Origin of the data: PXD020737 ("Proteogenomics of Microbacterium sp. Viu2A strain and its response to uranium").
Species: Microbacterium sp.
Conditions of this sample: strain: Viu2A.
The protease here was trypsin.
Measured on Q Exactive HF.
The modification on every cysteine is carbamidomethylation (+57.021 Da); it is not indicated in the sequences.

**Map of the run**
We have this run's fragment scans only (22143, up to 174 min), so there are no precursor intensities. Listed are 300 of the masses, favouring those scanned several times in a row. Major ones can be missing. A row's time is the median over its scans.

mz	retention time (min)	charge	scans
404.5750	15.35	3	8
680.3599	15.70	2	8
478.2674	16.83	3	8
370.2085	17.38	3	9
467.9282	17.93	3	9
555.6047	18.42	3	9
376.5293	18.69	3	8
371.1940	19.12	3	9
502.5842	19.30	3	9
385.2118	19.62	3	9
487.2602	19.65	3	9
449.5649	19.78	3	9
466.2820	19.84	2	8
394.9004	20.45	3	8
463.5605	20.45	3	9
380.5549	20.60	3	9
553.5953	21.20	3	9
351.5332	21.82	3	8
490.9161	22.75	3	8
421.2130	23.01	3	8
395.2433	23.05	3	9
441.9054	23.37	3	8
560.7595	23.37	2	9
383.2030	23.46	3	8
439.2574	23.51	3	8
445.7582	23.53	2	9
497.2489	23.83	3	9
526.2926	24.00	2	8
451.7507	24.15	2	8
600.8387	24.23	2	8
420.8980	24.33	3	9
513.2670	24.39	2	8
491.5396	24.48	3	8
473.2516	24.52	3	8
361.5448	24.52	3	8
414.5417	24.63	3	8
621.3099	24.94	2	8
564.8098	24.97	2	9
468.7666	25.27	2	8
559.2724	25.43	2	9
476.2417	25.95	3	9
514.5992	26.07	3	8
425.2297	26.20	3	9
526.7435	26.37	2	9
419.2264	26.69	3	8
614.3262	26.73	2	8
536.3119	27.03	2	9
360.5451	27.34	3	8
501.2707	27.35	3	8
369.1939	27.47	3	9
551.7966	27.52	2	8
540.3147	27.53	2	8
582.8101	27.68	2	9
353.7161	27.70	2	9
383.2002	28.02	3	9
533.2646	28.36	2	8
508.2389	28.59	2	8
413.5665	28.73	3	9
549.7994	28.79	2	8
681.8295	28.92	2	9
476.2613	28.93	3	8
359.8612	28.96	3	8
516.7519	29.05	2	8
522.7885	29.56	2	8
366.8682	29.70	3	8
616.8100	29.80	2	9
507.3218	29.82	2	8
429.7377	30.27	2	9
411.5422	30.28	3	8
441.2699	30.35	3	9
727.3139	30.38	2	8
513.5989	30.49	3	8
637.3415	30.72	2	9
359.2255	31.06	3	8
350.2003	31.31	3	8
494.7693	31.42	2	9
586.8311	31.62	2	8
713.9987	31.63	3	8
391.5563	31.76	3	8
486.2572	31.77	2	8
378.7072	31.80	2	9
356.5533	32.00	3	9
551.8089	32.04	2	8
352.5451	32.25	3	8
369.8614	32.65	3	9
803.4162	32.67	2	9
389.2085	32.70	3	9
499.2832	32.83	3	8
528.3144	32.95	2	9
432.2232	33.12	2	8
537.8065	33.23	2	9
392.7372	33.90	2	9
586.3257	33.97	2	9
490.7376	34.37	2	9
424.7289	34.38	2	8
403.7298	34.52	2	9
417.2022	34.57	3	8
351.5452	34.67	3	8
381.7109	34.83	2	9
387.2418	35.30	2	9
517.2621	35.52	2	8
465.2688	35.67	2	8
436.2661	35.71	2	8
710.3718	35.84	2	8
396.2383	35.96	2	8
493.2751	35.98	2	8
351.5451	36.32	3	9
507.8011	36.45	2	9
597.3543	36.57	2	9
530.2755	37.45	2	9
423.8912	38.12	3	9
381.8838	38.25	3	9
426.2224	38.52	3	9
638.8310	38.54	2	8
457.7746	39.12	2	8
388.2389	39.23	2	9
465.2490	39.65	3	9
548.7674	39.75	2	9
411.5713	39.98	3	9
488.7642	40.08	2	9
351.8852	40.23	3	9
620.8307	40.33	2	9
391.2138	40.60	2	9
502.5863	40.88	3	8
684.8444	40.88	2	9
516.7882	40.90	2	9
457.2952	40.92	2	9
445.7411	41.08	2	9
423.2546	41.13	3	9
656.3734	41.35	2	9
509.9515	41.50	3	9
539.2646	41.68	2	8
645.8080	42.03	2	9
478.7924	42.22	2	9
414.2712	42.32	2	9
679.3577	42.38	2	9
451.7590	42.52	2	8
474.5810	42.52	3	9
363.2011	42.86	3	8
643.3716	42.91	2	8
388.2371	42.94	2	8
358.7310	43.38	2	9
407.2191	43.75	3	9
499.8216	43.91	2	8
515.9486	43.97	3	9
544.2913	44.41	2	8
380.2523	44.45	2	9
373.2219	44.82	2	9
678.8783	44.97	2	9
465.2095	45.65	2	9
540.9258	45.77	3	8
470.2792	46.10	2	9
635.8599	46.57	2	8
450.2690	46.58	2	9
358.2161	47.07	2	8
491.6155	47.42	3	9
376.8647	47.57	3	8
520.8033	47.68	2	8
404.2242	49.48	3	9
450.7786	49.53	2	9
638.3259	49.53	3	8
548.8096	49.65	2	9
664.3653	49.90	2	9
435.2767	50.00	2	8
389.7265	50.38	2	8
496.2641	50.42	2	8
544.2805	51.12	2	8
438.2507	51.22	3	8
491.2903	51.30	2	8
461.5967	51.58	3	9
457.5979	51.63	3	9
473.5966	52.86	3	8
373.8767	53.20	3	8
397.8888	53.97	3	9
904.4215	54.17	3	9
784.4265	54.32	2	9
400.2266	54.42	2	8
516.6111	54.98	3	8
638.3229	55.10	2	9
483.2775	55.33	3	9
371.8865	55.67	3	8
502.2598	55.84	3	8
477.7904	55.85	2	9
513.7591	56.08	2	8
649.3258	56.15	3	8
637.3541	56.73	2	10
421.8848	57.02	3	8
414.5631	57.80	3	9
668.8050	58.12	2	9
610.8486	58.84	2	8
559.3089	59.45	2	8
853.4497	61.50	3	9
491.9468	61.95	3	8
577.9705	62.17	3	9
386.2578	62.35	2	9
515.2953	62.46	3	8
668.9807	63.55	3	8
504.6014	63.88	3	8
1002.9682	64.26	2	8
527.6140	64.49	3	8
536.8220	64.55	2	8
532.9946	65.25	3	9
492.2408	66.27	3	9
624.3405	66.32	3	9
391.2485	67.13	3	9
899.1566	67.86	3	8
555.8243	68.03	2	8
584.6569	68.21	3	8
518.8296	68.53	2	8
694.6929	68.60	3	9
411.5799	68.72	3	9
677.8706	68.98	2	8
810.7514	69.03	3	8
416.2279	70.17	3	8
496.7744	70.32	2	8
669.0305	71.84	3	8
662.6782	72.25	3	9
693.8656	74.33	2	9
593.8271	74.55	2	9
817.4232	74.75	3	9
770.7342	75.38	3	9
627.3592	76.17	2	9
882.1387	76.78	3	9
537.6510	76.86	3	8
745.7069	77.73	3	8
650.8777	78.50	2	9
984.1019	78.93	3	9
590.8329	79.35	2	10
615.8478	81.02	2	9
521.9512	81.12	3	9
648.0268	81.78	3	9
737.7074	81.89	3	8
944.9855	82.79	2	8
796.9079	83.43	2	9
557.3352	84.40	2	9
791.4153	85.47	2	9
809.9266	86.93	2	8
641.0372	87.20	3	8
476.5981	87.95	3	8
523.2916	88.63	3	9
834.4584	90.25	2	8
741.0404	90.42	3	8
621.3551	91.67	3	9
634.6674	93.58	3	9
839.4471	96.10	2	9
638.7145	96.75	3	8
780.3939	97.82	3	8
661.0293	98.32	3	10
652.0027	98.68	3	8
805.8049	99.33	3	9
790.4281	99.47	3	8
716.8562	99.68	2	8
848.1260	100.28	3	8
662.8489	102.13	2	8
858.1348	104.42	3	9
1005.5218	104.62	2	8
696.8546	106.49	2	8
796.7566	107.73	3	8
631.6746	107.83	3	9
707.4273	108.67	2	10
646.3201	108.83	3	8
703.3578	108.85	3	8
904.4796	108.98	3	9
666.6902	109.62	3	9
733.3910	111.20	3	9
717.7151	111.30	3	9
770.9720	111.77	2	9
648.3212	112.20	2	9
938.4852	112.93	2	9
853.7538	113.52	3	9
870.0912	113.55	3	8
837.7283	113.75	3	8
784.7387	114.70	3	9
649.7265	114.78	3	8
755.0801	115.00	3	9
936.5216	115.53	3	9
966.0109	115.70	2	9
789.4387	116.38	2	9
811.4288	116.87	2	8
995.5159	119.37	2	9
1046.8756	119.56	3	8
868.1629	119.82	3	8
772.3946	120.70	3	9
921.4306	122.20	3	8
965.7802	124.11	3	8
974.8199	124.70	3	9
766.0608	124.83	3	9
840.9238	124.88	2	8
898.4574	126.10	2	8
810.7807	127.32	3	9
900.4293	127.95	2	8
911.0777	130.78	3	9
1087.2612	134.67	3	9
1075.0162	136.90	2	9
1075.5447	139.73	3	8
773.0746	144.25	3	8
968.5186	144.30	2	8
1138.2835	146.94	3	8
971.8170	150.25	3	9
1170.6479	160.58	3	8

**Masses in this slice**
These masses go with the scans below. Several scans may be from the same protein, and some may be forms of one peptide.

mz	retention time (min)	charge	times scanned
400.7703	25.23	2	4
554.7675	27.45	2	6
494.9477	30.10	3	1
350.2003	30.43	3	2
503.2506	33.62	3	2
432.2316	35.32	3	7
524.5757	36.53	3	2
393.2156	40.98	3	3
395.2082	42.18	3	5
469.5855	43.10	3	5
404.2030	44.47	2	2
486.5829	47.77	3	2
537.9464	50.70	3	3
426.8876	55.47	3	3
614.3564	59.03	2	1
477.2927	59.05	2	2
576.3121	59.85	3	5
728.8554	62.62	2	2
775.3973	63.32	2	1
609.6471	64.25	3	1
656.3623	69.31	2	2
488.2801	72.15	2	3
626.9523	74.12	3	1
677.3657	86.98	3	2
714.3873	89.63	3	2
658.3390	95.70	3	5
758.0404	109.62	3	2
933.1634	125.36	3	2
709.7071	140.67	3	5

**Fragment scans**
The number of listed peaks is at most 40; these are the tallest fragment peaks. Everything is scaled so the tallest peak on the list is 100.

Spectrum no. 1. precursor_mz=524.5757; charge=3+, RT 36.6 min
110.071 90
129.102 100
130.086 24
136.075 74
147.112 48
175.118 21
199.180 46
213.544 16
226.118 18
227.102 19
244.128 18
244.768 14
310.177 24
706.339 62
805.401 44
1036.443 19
Peptide call: HSFRTDEYPEYK (confidence 90%)
From: DNA polymerase I (polA, A0A4Y4B5C0, Microbacterium maritypicum)
Ions assigned:
ion	m/z
y1-H2O	129.102
immonium H	110.071
immonium Y	136.075
y1	147.112
y1-NH3	130.086
y2	310.177
int PE	227.102
b8	1036.443

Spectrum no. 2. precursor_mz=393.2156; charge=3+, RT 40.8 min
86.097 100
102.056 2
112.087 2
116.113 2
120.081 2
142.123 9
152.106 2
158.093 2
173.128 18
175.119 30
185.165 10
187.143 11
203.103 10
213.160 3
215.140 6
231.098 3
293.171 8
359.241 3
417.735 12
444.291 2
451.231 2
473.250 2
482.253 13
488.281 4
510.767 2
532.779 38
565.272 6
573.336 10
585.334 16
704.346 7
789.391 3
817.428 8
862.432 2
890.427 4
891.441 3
Peptide call: ITELRNFER (confidence 99%)
From: DivIVA domain-containing protein (NMQ05_07210, A0ACD4B9V8, Microbacterium maritypicum)
Ions assigned:
ion	m/z
immonium L/I	86.097
y8++	532.779
y1	175.119
y7++	482.253
y6++	417.735
a2	187.143
int TE-CO	203.103
y6-NH3	817.428
y5-NH3	704.346
b2	215.140
y4	565.272
int TE	231.098
immonium R-NH3	112.087
y1-NH3	158.093
immonium F	120.081
immonium E	102.056
y3	451.231
y7-H2O++	473.250

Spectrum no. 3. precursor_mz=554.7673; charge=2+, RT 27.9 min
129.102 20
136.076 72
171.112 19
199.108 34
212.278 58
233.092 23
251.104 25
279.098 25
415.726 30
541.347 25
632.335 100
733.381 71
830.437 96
Peptide call: YDPTTVQER (confidence 90%)
From: a variant or close relative of DNA polymerase I (polA, A0A4Y4B5C0, Microbacterium maritypicum)
Ions assigned:
ion	m/z
y5	632.335
y7	830.437
immonium Y	136.076
y6	733.381
int PT	199.108
y7++	415.726
a2	251.104
b2	279.098
int PT-CO	171.112

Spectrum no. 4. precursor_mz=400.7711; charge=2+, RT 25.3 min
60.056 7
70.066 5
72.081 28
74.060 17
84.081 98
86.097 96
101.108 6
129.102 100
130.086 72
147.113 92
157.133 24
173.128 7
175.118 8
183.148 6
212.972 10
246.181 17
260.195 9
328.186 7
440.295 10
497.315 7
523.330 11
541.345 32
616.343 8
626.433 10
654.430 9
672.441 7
Peptide call: RAIVTLK (confidence 90%)
From: 50S ribosomal protein L23 (rplW, A0ACD4B480, Microbacterium maritypicum)
Ions assigned:
ion	m/z
y1-H2O	129.102
immonium K-NH3	84.081
immonium L/I	86.097
y1	147.113
y1-NH3	130.086
b5	541.345
immonium V	72.081
immonium T	74.060
b5-H2O	523.330
y6-H2O	626.433
b4	440.295
y2	260.195
b6	654.430
immonium K	101.108

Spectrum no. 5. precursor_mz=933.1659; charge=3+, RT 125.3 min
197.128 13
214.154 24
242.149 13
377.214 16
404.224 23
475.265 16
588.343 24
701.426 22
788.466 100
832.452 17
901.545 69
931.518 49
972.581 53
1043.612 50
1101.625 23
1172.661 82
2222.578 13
Peptide call: QIAETKQADLNANDIEAAISIIAGTAR (confidence 90%)
From: 50S ribosomal protein L11 (rplK, A0ACD4B4N3, Microbacterium maritypicum)
Ions assigned:
ion	m/z
y8	788.466
y12	1172.661
y9	901.545
y10	972.581
y11	1043.612
y6	588.343
a2	214.154
y4	404.224
y7	701.426
y5	475.265
b2	242.149

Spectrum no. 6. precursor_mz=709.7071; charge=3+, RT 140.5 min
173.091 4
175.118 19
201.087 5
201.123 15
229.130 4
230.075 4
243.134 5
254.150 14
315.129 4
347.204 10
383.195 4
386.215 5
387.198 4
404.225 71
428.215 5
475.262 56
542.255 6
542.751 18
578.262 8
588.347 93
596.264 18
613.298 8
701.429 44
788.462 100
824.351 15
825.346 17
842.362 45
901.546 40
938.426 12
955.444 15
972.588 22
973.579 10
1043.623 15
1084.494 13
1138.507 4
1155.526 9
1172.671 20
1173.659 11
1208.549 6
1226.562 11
Relative to scan 5, the neutral mass is about 670.38 Da lighter. The peaks in common include scan 5's y5, y6, y7, y8, y9, y10, y11 and y12.
Peptide call: QADLNANDIEAAISIIAGTAR (confidence 99%)
From: 50S ribosomal protein L11 (rplK, A0ACD4B4N3, Microbacterium maritypicum)
Ions assigned:
ion	m/z
y8	788.462
y6	588.347
y4	404.225
y5	475.262
b8	842.362
y7	701.429
y9	901.546
y10	972.588
y12	1172.671
y1	175.118
b6-NH3	596.264
b8-NH3	825.346
int IS	201.123
b8-H2O	824.351
b9	955.444
y11	1043.623
b10	1084.494
b9-NH3	938.426
b12	1226.562
y3	347.204
b11	1155.526
b6	613.298
b5	542.255
b12-H2O	1208.549
b4	428.215
y4-H2O	386.215
int IE	243.134
int EA	201.087
y4-NH3	387.198
y2-NH3	229.130
b11-NH3	1138.507
int ND	230.075
b3	315.129
int TA	173.091

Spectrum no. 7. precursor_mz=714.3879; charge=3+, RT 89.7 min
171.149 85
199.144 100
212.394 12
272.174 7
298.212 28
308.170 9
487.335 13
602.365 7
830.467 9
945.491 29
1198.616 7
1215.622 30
Peptide call: VVVVATDELGNVDLDDLRAK (confidence 90%)
From: Glycine dehydrogenase (decarboxylating) (gcvP, A0AAJ5SK22, Microbacterium maritypicum)
Ions assigned:
ion	m/z
b2	199.144
a2	171.149
y11	1215.622
y8	945.491
b3	298.212
y4	487.335
y7	830.467
y11-NH3	1198.616
y5	602.365

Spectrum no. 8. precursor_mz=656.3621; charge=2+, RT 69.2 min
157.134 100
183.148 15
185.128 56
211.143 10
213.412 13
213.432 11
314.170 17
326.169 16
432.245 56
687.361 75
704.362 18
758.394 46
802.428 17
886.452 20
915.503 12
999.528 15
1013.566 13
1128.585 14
Peptide call: ALDPLVDGVPSTK (confidence 90%)
From: Imidazoleglycerol-phosphate dehydratase (hisB, A0AAD3ZYS2, Microbacterium maritypicum)
Ions assigned:
ion	m/z
a2	157.134
y4	432.245
b2	185.128
y8	802.428
int LDP	326.169
int PL-CO	183.148
y9	915.503
int PL	211.143
Likely co-fragmented peptide: ALELQAPGVMQR, 2+, precursor 656.86. Ions: b3 314.170, y6 687.361, y7 758.394, y8 886.452, y10 1128.585

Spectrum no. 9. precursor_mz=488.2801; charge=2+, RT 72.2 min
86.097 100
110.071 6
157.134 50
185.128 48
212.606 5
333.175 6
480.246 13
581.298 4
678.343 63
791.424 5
Peptide call: ALIPTFGEK (confidence 99%)
From: Probable malate:quinone oxidoreductase (mqo, A0A4Y4B1B1, Microbacterium maritypicum)
Ions assigned:
ion	m/z
immonium L/I	86.097
y6	678.343
a2	157.134
b2	185.128
y4	480.246
y3	333.175
y7	791.424
y5	581.298

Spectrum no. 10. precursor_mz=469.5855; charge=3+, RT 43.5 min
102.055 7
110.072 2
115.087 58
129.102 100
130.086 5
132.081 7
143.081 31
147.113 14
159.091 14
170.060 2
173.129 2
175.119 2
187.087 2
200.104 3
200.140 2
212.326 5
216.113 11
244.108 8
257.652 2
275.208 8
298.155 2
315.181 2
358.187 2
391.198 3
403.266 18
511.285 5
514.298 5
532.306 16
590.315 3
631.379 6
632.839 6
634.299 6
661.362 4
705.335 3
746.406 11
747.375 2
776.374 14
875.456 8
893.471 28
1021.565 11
Peptide call: AAGWKFDVEGAKK (confidence 99%)
From: ABC transporter family substrate-binding protein (F6W70_09620, A0AAD4A024, Microbacterium maritypicum)
Ions assigned:
ion	m/z
y1-H2O	129.102
a2	115.087
b2	143.081
y8	893.471
y4	403.266
y5	532.306
b7	776.374
immonium W	159.091
y1	147.113
int GW-CO	216.113
y7	746.406
y9	1021.565
int GW	244.108
y2	275.208
immonium E	102.055
y6	631.379
y11++	632.839
y1-NH3	130.086
y9++	511.285
y5-H2O	514.298
b3	200.104
int KFD	391.198
int AK	200.140
y5-H2O++	257.652
int WK	315.181

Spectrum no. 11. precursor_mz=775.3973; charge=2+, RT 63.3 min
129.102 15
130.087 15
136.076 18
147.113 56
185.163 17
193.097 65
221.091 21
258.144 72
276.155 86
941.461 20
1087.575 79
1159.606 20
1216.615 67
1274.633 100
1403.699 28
Peptide call: GYIEGQLRELDEK (confidence 99%)
From: DivIVA domain-containing protein (NMQ05_07210, A0ACD4B9V8, Microbacterium maritypicum)
Ions assigned:
ion	m/z
b11	1274.633
y2	276.155
y9	1087.575
y2-H2O	258.144
y10	1216.615
a2	193.097
y1	147.113
b12	1403.699
b2	221.091
b10	1159.606
immonium Y	136.076
y1-NH3	130.087
y1-H2O	129.102

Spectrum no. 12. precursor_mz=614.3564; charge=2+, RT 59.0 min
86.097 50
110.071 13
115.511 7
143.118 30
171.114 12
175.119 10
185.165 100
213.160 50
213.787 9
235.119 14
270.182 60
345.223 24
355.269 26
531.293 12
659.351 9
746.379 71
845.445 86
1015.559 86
Peptide call: LVGIVSQADVAR (confidence 99%)
From: CBS domain-containing protein (NMQ05_15135, A0ACD4B471, Microbacterium maritypicum)
Ions assigned:
ion	m/z
a2	185.165
y10	1015.559
y8	845.445
y7	746.379
b3	270.182
b2	213.160
immonium L/I	86.097
int GI-CO	143.118
y3	345.223
int GI	171.114
y5	531.293
y1	175.119
y6	659.351

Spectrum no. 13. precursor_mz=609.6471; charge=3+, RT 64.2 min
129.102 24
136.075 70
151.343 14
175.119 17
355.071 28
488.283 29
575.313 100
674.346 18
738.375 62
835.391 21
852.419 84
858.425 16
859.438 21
Peptide call: ELKAYSPSVNYSALER (confidence 90%)
From: DUF3073 domain-containing protein (NMQ05_02105, A0ACD4BAL3, Microbacterium maritypicum)
Ions assigned:
ion	m/z
y5	575.313
y7	852.419
immonium Y	136.075
y6	738.375
y4	488.283
y7-NH3	835.391
b6-H2O	674.346
y1	175.119

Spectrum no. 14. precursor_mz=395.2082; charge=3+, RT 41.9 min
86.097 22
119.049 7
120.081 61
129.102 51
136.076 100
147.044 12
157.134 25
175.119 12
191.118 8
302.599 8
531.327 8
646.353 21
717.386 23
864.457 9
Peptide call: YGVFADEKVR (confidence 99%)
From: ABC transporter substrate-binding protein (NMQ05_07610, A0ACD4BA90, Microbacterium maritypicum)
Ions assigned:
ion	m/z
immonium Y	136.076
immonium F	120.081
y6	717.386
y5	646.353
y1	175.119
y7	864.457
y4	531.327

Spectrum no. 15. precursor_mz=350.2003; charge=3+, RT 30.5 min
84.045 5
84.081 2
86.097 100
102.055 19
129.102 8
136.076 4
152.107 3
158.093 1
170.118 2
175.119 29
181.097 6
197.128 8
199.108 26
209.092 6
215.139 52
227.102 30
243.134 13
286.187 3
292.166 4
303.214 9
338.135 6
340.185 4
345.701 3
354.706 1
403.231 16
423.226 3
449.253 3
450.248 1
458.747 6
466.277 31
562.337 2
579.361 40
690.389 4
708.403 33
Peptide call: LEPEIYKR selected as M+1 (confidence 99%)
From: ABC transporter family substrate-binding protein (F6W70_09620, A0AAD4A024, Microbacterium maritypicum)
Ions assigned:
ion	m/z
immonium L/I	86.097
a2	215.139
y4	579.361
y5	708.403
y3	466.277
int EP	227.102
y1	175.119
int EP-CO	199.108
immonium E	102.055
y6++	403.231
b2	243.134
y2	303.214
y7-H2O++	458.747
int EP-H2O	209.092
immonium E-H2O	84.045
b3	340.185
immonium Y	136.076
y5-H2O	690.389
int YK	292.166
y2-NH3	286.187
y5-H2O++	345.701
y3-NH3	449.253
y4-NH3	562.337
immonium K-NH3	84.081
y1-NH3	158.093
y5++	354.706

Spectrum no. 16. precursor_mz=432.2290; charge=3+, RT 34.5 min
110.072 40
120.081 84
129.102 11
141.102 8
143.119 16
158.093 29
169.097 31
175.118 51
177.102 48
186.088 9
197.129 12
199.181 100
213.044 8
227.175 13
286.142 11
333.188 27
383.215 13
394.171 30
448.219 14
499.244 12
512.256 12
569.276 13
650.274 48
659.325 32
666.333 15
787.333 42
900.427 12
Peptide call: LIAPLHSDDSAR (confidence 99%)
From: 3-phosphoshikimate 1-carboxyvinyltransferase (aroA, A0AAD3X473, Microbacterium maritypicum)
Ions assigned:
ion	m/z
a2	199.181
y1	175.118
y6	650.274
y7	787.333
immonium H	110.072
int AP	169.097
y7++	394.171
y1-NH3	158.093
y3	333.188
y4	448.219
b2	227.175
y8	900.427
y9++	499.244
int AP-CO	141.102

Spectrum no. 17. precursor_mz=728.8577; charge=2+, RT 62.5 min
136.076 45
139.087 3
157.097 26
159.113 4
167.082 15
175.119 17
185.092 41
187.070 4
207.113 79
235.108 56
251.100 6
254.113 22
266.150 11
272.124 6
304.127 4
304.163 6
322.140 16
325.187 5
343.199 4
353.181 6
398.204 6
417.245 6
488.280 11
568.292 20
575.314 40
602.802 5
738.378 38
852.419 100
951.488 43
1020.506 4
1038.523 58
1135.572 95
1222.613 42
Compared with scan 13, the neutral mass is about 370.22 Da lighter. Shared peaks include scan 13's y1, y4, y5, y6 and y7.
Peptide call: AYSPSVNYSALER (confidence 99%)
From: DUF3073 domain-containing protein (NMQ05_02105, A0ACD4BAL3, Microbacterium maritypicum)
Ions assigned:
ion	m/z
y7	852.419
y10	1135.572
a2	207.113
y9	1038.523
b2	235.108
immonium Y	136.076
y8	951.488
y11	1222.613
int SP	185.092
y5	575.314
y6	738.378
int SP-CO	157.097
int SPS-H2O	254.113
y10++	568.292
y1	175.119
b3	322.140
int SP-H2O	167.082
y4	488.280
int SPS	272.124
int PSVN	398.204
y3	417.245
y2	304.163
int YS	251.100
y11-H2O++	602.802
b3-H2O	304.127
y9-H2O	1020.506

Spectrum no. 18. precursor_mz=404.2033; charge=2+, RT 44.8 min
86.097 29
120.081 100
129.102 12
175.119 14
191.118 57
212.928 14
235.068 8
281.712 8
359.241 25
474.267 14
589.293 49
Peptide call: AFDDALR (confidence 99%)
From: SDR family oxidoreductase (F6W70_02640, A0AAD3X320, Microbacterium maritypicum)
Ions assigned:
ion	m/z
immonium F	120.081
a2	191.118
y5	589.293
immonium L/I	86.097
y3	359.241
y4	474.267
y1	175.119

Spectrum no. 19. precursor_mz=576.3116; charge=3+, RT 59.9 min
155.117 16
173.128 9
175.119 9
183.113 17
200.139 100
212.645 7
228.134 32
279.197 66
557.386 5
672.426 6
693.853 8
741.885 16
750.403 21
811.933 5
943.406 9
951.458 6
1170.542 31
Peptide call: NLLEQEGRDDLRLR (confidence 90%)
From: Iron-sulfur cluster insertion protein ErpA (erpA, A0ACD4BA84, Microbacterium maritypicum)
Ions assigned:
ion	m/z
a2	200.139
y4++	279.197
b2	228.134
b10	1170.542
y12++	750.403
y12-NH3++	741.885
y1	175.119
y11++	693.853
y5	672.426
y4	557.386

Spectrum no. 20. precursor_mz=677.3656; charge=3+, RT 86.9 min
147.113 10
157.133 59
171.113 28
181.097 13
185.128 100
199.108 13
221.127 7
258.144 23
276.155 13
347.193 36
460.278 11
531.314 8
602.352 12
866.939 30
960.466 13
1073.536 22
Peptide call: ALIPTFGEKLNEDAALAEK (confidence 99%)
From: Probable malate:quinone oxidoreductase (mqo, A0A4Y4B1B1, Microbacterium maritypicum)
Ions assigned:
ion	m/z
b2	185.128
a2	157.133
y3	347.193
y16++	866.939
int PT-CO	171.113
y2-H2O	258.144
int PT	199.108
int PT-H2O	181.097
y9	960.466
y2	276.155
y6	602.352
y4	460.278
y1	147.113
y5	531.314

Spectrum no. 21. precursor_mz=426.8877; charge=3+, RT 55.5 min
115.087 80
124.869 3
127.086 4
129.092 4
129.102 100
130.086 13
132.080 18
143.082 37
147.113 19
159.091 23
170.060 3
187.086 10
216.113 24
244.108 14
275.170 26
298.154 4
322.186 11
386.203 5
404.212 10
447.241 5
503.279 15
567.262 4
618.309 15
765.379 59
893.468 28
Compared with scan 10, this peptide measures about 128.09 Da lighter. Recurring here: scan 10's b2 and y1. Shifted by that mass: that scan's y4 to 275.170 (y3 here), y5 to 404.212 (y4 here), y6 to 503.279 (y5 here), y7 to 618.309 (y6 here), y8 to 765.379 (y7 here).
Peptide call: AAGWKFDVEGAK (confidence 99%)
From: ABC transporter family substrate-binding protein (F6W70_09620, A0AAD4A024, Microbacterium maritypicum)
Ions assigned:
ion	m/z
y1-H2O	129.102
a2	115.087
y7	765.379
b2	143.082
y8	893.468
y3	275.170
int GW-CO	216.113
immonium W	159.091
y1	147.113
y6	618.309
y5	503.279
int GW	244.108
y1-NH3	130.086
y4	404.212
y4-H2O	386.203
y8++	447.241

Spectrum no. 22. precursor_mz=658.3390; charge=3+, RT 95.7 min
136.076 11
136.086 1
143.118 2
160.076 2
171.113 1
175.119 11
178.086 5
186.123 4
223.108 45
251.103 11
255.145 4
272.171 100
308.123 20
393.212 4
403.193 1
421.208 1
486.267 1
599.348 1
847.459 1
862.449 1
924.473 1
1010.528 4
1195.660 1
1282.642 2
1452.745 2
Peptide call: SYGLIDEGKYTFLVDPR (confidence 99%)
From: 50S ribosomal protein L23 (rplW, A0ACD4B480, Microbacterium maritypicum)
Ions assigned:
ion	m/z
y2	272.171
a2	223.108
b3	308.123
y1	175.119
b2	251.103
immonium Y	136.076
y8	1010.528
y2-NH3	255.145
int GK	186.123
a4	393.212
int GL-CO	143.118
y7	847.459
y5	599.348
b4-H2O	403.193
y4	486.267
b4	421.208
int GL	171.113

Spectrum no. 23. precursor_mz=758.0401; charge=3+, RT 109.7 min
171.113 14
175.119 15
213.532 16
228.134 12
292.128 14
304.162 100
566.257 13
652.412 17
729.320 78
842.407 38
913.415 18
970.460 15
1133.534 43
Peptide call: VAVQPGGCSGLIYQLYFDER (confidence 90%)
From: Iron-sulfur cluster insertion protein ErpA (erpA, A0ACD4BA84, Microbacterium maritypicum)
Ions assigned:
ion	m/z
y2	304.162
y5	729.320
y8	1133.534
y6	842.407
b10	913.415
y7	970.460
y1	175.119
int YQ	292.128
b2	171.113
y4	566.257
int VQ	228.134

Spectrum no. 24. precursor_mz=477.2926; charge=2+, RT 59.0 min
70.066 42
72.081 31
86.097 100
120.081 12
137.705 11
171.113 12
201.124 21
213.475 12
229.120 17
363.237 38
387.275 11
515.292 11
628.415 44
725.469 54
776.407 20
Peptide call: VEPGALLVR (confidence 90%)
From: Sphingosine kinase (MLI01_19900, A0A4Y4B5I1, Microbacterium maritypicum)
Ions assigned:
ion	m/z
immonium L/I	86.097
y7	725.469
y6	628.415
immonium P	70.066
y7++	363.237
immonium V	72.081
a2	201.124
b2	229.120
y3	387.275

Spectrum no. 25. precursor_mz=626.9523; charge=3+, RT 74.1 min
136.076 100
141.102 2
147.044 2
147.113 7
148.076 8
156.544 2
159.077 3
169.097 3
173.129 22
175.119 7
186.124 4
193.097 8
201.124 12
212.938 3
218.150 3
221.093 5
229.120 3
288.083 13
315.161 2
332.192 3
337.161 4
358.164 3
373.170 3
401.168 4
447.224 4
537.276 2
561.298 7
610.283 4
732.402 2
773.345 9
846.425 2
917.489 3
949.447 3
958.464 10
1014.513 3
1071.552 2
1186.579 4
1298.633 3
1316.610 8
Peptide call: YGDDIEDLGKYYDNAK (confidence 99%)
From: Glycine betaine ABC transporter substrate-binding protein (F6W70_16165, A0AAD3WZC9, Microbacterium maritypicum)
Ions assigned:
ion	m/z
immonium Y	136.076
int GDD	288.083
y2-NH3	201.124
y8	958.464
y6	773.345
a2	193.097
y1	147.113
b2	221.093
int GK	186.124
y5	610.283
y4	447.224
y10	1186.579
int GDDI	401.168
int DIE	358.164
y3	332.192
y2	218.150
int DI	229.120
y9	1071.552
y3-NH3	315.161

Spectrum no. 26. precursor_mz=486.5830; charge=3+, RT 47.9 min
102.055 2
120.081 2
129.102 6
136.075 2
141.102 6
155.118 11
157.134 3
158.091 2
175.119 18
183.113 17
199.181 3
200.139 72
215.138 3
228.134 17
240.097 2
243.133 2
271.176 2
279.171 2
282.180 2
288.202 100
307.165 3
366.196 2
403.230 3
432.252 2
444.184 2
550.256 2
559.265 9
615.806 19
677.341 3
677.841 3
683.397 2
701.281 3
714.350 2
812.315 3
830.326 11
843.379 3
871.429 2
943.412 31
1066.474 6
Against scan 19, this peptide measures about 269.19 Da lighter. The peaks in common include scan 19's b2 and y1. Moved by the same mass, divided by the ion's charge: scan 19's y4 to 288.202 (y2 here), y5 to 403.230 (y3 here), y11++ to 559.265 (y9++ here), y12++ to 615.806 (y10++ here).
Peptide call: NLLEQEGRDDLR (confidence 99%)
From: Iron-sulfur cluster insertion protein ErpA (erpA, A0ACD4BA84, Microbacterium maritypicum)
Ions assigned:
ion	m/z
y2	288.202
a2	200.139
y10++	615.806
y1	175.119
b2	228.134
y9++	559.265
y3	403.230
int LE-CO	215.138
y6++	366.196
int LE	243.133
immonium E	102.055
y6-NH3	714.350
y2-NH3	271.176
y9-H2O++	550.256
y1-NH3	158.091
int GRDD	444.184

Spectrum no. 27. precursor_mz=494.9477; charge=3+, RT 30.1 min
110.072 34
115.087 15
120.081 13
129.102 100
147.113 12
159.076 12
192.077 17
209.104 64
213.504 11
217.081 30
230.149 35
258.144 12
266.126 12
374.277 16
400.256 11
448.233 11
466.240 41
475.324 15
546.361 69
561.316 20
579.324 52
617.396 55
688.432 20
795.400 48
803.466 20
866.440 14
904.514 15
Peptide call: AHGVTLTDAAATKVK (confidence 99%)
From: Iron-sulfur cluster insertion protein ErpA (erpA, A0ACD4BA84, Microbacterium maritypicum)
Ions assigned:
ion	m/z
y1-H2O	129.102
y5	546.361
b2	209.104
y6	617.396
b6	579.324
b8	795.400
b5	466.240
int TK	230.149
immonium H	110.072
int TD	217.081
b6-H2O	561.316
y7	688.432
y8	803.466
y3	374.277
y4	475.324
y9	904.514
b9	866.440
b3	266.126
y1	147.113
int GVT	258.144
b5-H2O	448.233
int ATKV	400.256

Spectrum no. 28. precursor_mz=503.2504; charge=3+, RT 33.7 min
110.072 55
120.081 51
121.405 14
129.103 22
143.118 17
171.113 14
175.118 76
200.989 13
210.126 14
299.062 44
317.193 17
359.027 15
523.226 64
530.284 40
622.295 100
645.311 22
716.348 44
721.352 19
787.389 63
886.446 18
Peptide call: HEQGAVVAADAHFR (confidence 99%)
From: Acetolactate synthase I/II/III large subunit (ilvB, A0A4Y4B804, Microbacterium maritypicum)
Ions assigned:
ion	m/z
b6	622.295
y1	175.118
b5	523.226
y7	787.389
immonium H	110.072
immonium F	120.081
y6	716.348
y4	530.284
y5	645.311
y8	886.446
int AV-CO	143.118
int AV	171.113

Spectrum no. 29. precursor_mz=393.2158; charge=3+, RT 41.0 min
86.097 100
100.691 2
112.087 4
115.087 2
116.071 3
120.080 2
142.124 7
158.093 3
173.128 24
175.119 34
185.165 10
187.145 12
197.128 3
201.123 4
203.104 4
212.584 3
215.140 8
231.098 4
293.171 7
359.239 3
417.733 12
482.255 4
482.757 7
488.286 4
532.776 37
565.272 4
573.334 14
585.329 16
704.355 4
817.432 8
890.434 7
The same precursor as scan 2 and at about the same time. Shared peaks include that scan's b2, y1, y4, y6++, y7++ and y8++.
Peptide call: ITELRNFER (confidence 99%)
From: DivIVA domain-containing protein (NMQ05_07210, A0ACD4B9V8, Microbacterium maritypicum)
Ions assigned:
ion	m/z
immonium L/I	86.097
y8++	532.776
y1	175.119
y6++	417.733
a2	187.145
y6-NH3	817.432
b2	215.140
y4	565.272
int TE-CO	203.104
y7++	482.255
immonium R-NH3	112.087
y5-NH3	704.355
int TE	231.098
b2-H2O	197.128
y1-NH3	158.093
immonium F	120.080

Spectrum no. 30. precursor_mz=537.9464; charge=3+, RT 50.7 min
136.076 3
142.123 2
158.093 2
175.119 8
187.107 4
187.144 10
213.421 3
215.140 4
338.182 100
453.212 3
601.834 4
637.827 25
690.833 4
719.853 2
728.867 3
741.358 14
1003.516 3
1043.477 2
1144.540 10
Peptide call: ITELRNFERDYR (confidence 90%)
From: DivIVA domain-containing protein (NMQ05_07210, A0ACD4B9V8, Microbacterium maritypicum)
Ions assigned:
ion	m/z
y2	338.182
b10++	637.827
y11-NH3++	741.358
a2	187.144
y1	175.119
b2	215.140
y10-NH3++	690.833
immonium Y	136.076
b8	1003.516
y3	453.212
y1-NH3	158.093

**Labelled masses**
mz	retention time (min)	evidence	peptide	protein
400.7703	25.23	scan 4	RAIVTLK	rplW
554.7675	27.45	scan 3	YDPTTVQER	a variant or close relative of polA
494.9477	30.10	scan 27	AHGVTLTDAAATKVK	erpA
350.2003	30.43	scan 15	LEPEIYKR selected as M+1	ABC transporter family substrate-binding protein (A0AAD4A024)
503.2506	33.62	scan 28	HEQGAVVAADAHFR	ilvB
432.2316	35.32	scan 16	LIAPLHSDDSAR	aroA
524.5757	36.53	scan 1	HSFRTDEYPEYK	polA
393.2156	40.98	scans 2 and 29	ITELRNFER	DivIVA domain-containing protein (A0ACD4B9V8)
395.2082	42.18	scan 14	YGVFADEKVR	ABC transporter substrate-binding protein (A0ACD4BA90)
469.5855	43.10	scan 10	AAGWKFDVEGAKK	ABC transporter family substrate-binding protein (A0AAD4A024)
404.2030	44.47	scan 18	AFDDALR	SDR family oxidoreductase (A0AAD3X320)
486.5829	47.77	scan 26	NLLEQEGRDDLR	erpA
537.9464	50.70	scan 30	ITELRNFERDYR	DivIVA domain-containing protein (A0ACD4B9V8)
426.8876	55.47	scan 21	AAGWKFDVEGAK	ABC transporter family substrate-binding protein (A0AAD4A024)
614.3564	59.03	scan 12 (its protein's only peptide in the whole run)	LVGIVSQADVAR	CBS domain-containing protein (A0ACD4B471) (rests on one peptide)
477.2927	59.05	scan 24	VEPGALLVR	Sphingosine kinase (A0A4Y4B5I1)
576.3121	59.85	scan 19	NLLEQEGRDDLRLR	erpA
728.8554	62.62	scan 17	AYSPSVNYSALER	DUF3073 domain-containing protein (A0ACD4BAL3)
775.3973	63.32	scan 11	GYIEGQLRELDEK	DivIVA domain-containing protein (A0ACD4B9V8)
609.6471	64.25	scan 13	ELKAYSPSVNYSALER	DUF3073 domain-containing protein (A0ACD4BAL3)
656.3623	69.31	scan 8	ALDPLVDGVPSTK	hisB
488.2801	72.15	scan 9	ALIPTFGEK	mqo
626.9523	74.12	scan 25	YGDDIEDLGKYYDNAK	Glycine betaine ABC transporter substrate-binding protein (A0AAD3WZC9)
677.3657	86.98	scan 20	ALIPTFGEKLNEDAALAEK	mqo
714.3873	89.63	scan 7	VVVVATDELGNVDLDDLRAK	gcvP
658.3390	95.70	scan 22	SYGLIDEGKYTFLVDPR	rplW
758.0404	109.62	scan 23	VAVQPGGCSGLIYQLYFDER	erpA
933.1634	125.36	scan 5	QIAETKQADLNANDIEAAISIIAGTAR	rplK
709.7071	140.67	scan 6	QADLNANDIEAAISIIAGTAR	rplK

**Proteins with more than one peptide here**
- Scans 1 and 3: 2 peptides of DNA polymerase I (polA, A0A4Y4B5C0, Microbacterium maritypicum) or of its close relatives.
- Scans 2, 11, 29 and 30: 3 peptides of DivIVA domain-containing protein (NMQ05_07210, A0ACD4B9V8, Microbacterium maritypicum). These scans cover residues 156-167 and 172-184 of its 198 residues.
- Scans 4 and 22: 2 peptides of 50S ribosomal protein L23 (rplW, A0ACD4B480, Microbacterium maritypicum). These scans cover residues 29-45 and 90-96 of its 107 residues.
- Scans 5 and 6: 2 peptides of 50S ribosomal protein L11 (rplK, A0ACD4B4N3, Microbacterium maritypicum). These scans cover residues 109-135 of its 143 residues.
- Scans 9 and 20: 2 peptides of Probable malate:quinone oxidoreductase (mqo, A0A4Y4B1B1, Microbacterium maritypicum). These scans cover residues 459-477 of its 490 residues.
- Scans 10, 15 and 21: 3 peptides of ABC transporter family substrate-binding protein (F6W70_09620, A0AAD4A024, Microbacterium maritypicum). These scans cover residues 371-383 and 517-524 of its 569 residues.
- Scans 13 and 17: 2 peptides of DUF3073 domain-containing protein (NMQ05_02105, A0ACD4BAL3, Microbacterium maritypicum). These scans cover residues 16-31 of its 61 residues.
- Scans 19, 23, 26 and 27: 4 peptides of Iron-sulfur cluster insertion protein ErpA (erpA, A0ACD4BA84, Microbacterium maritypicum). These scans cover residues 13-61 of its 120 residues.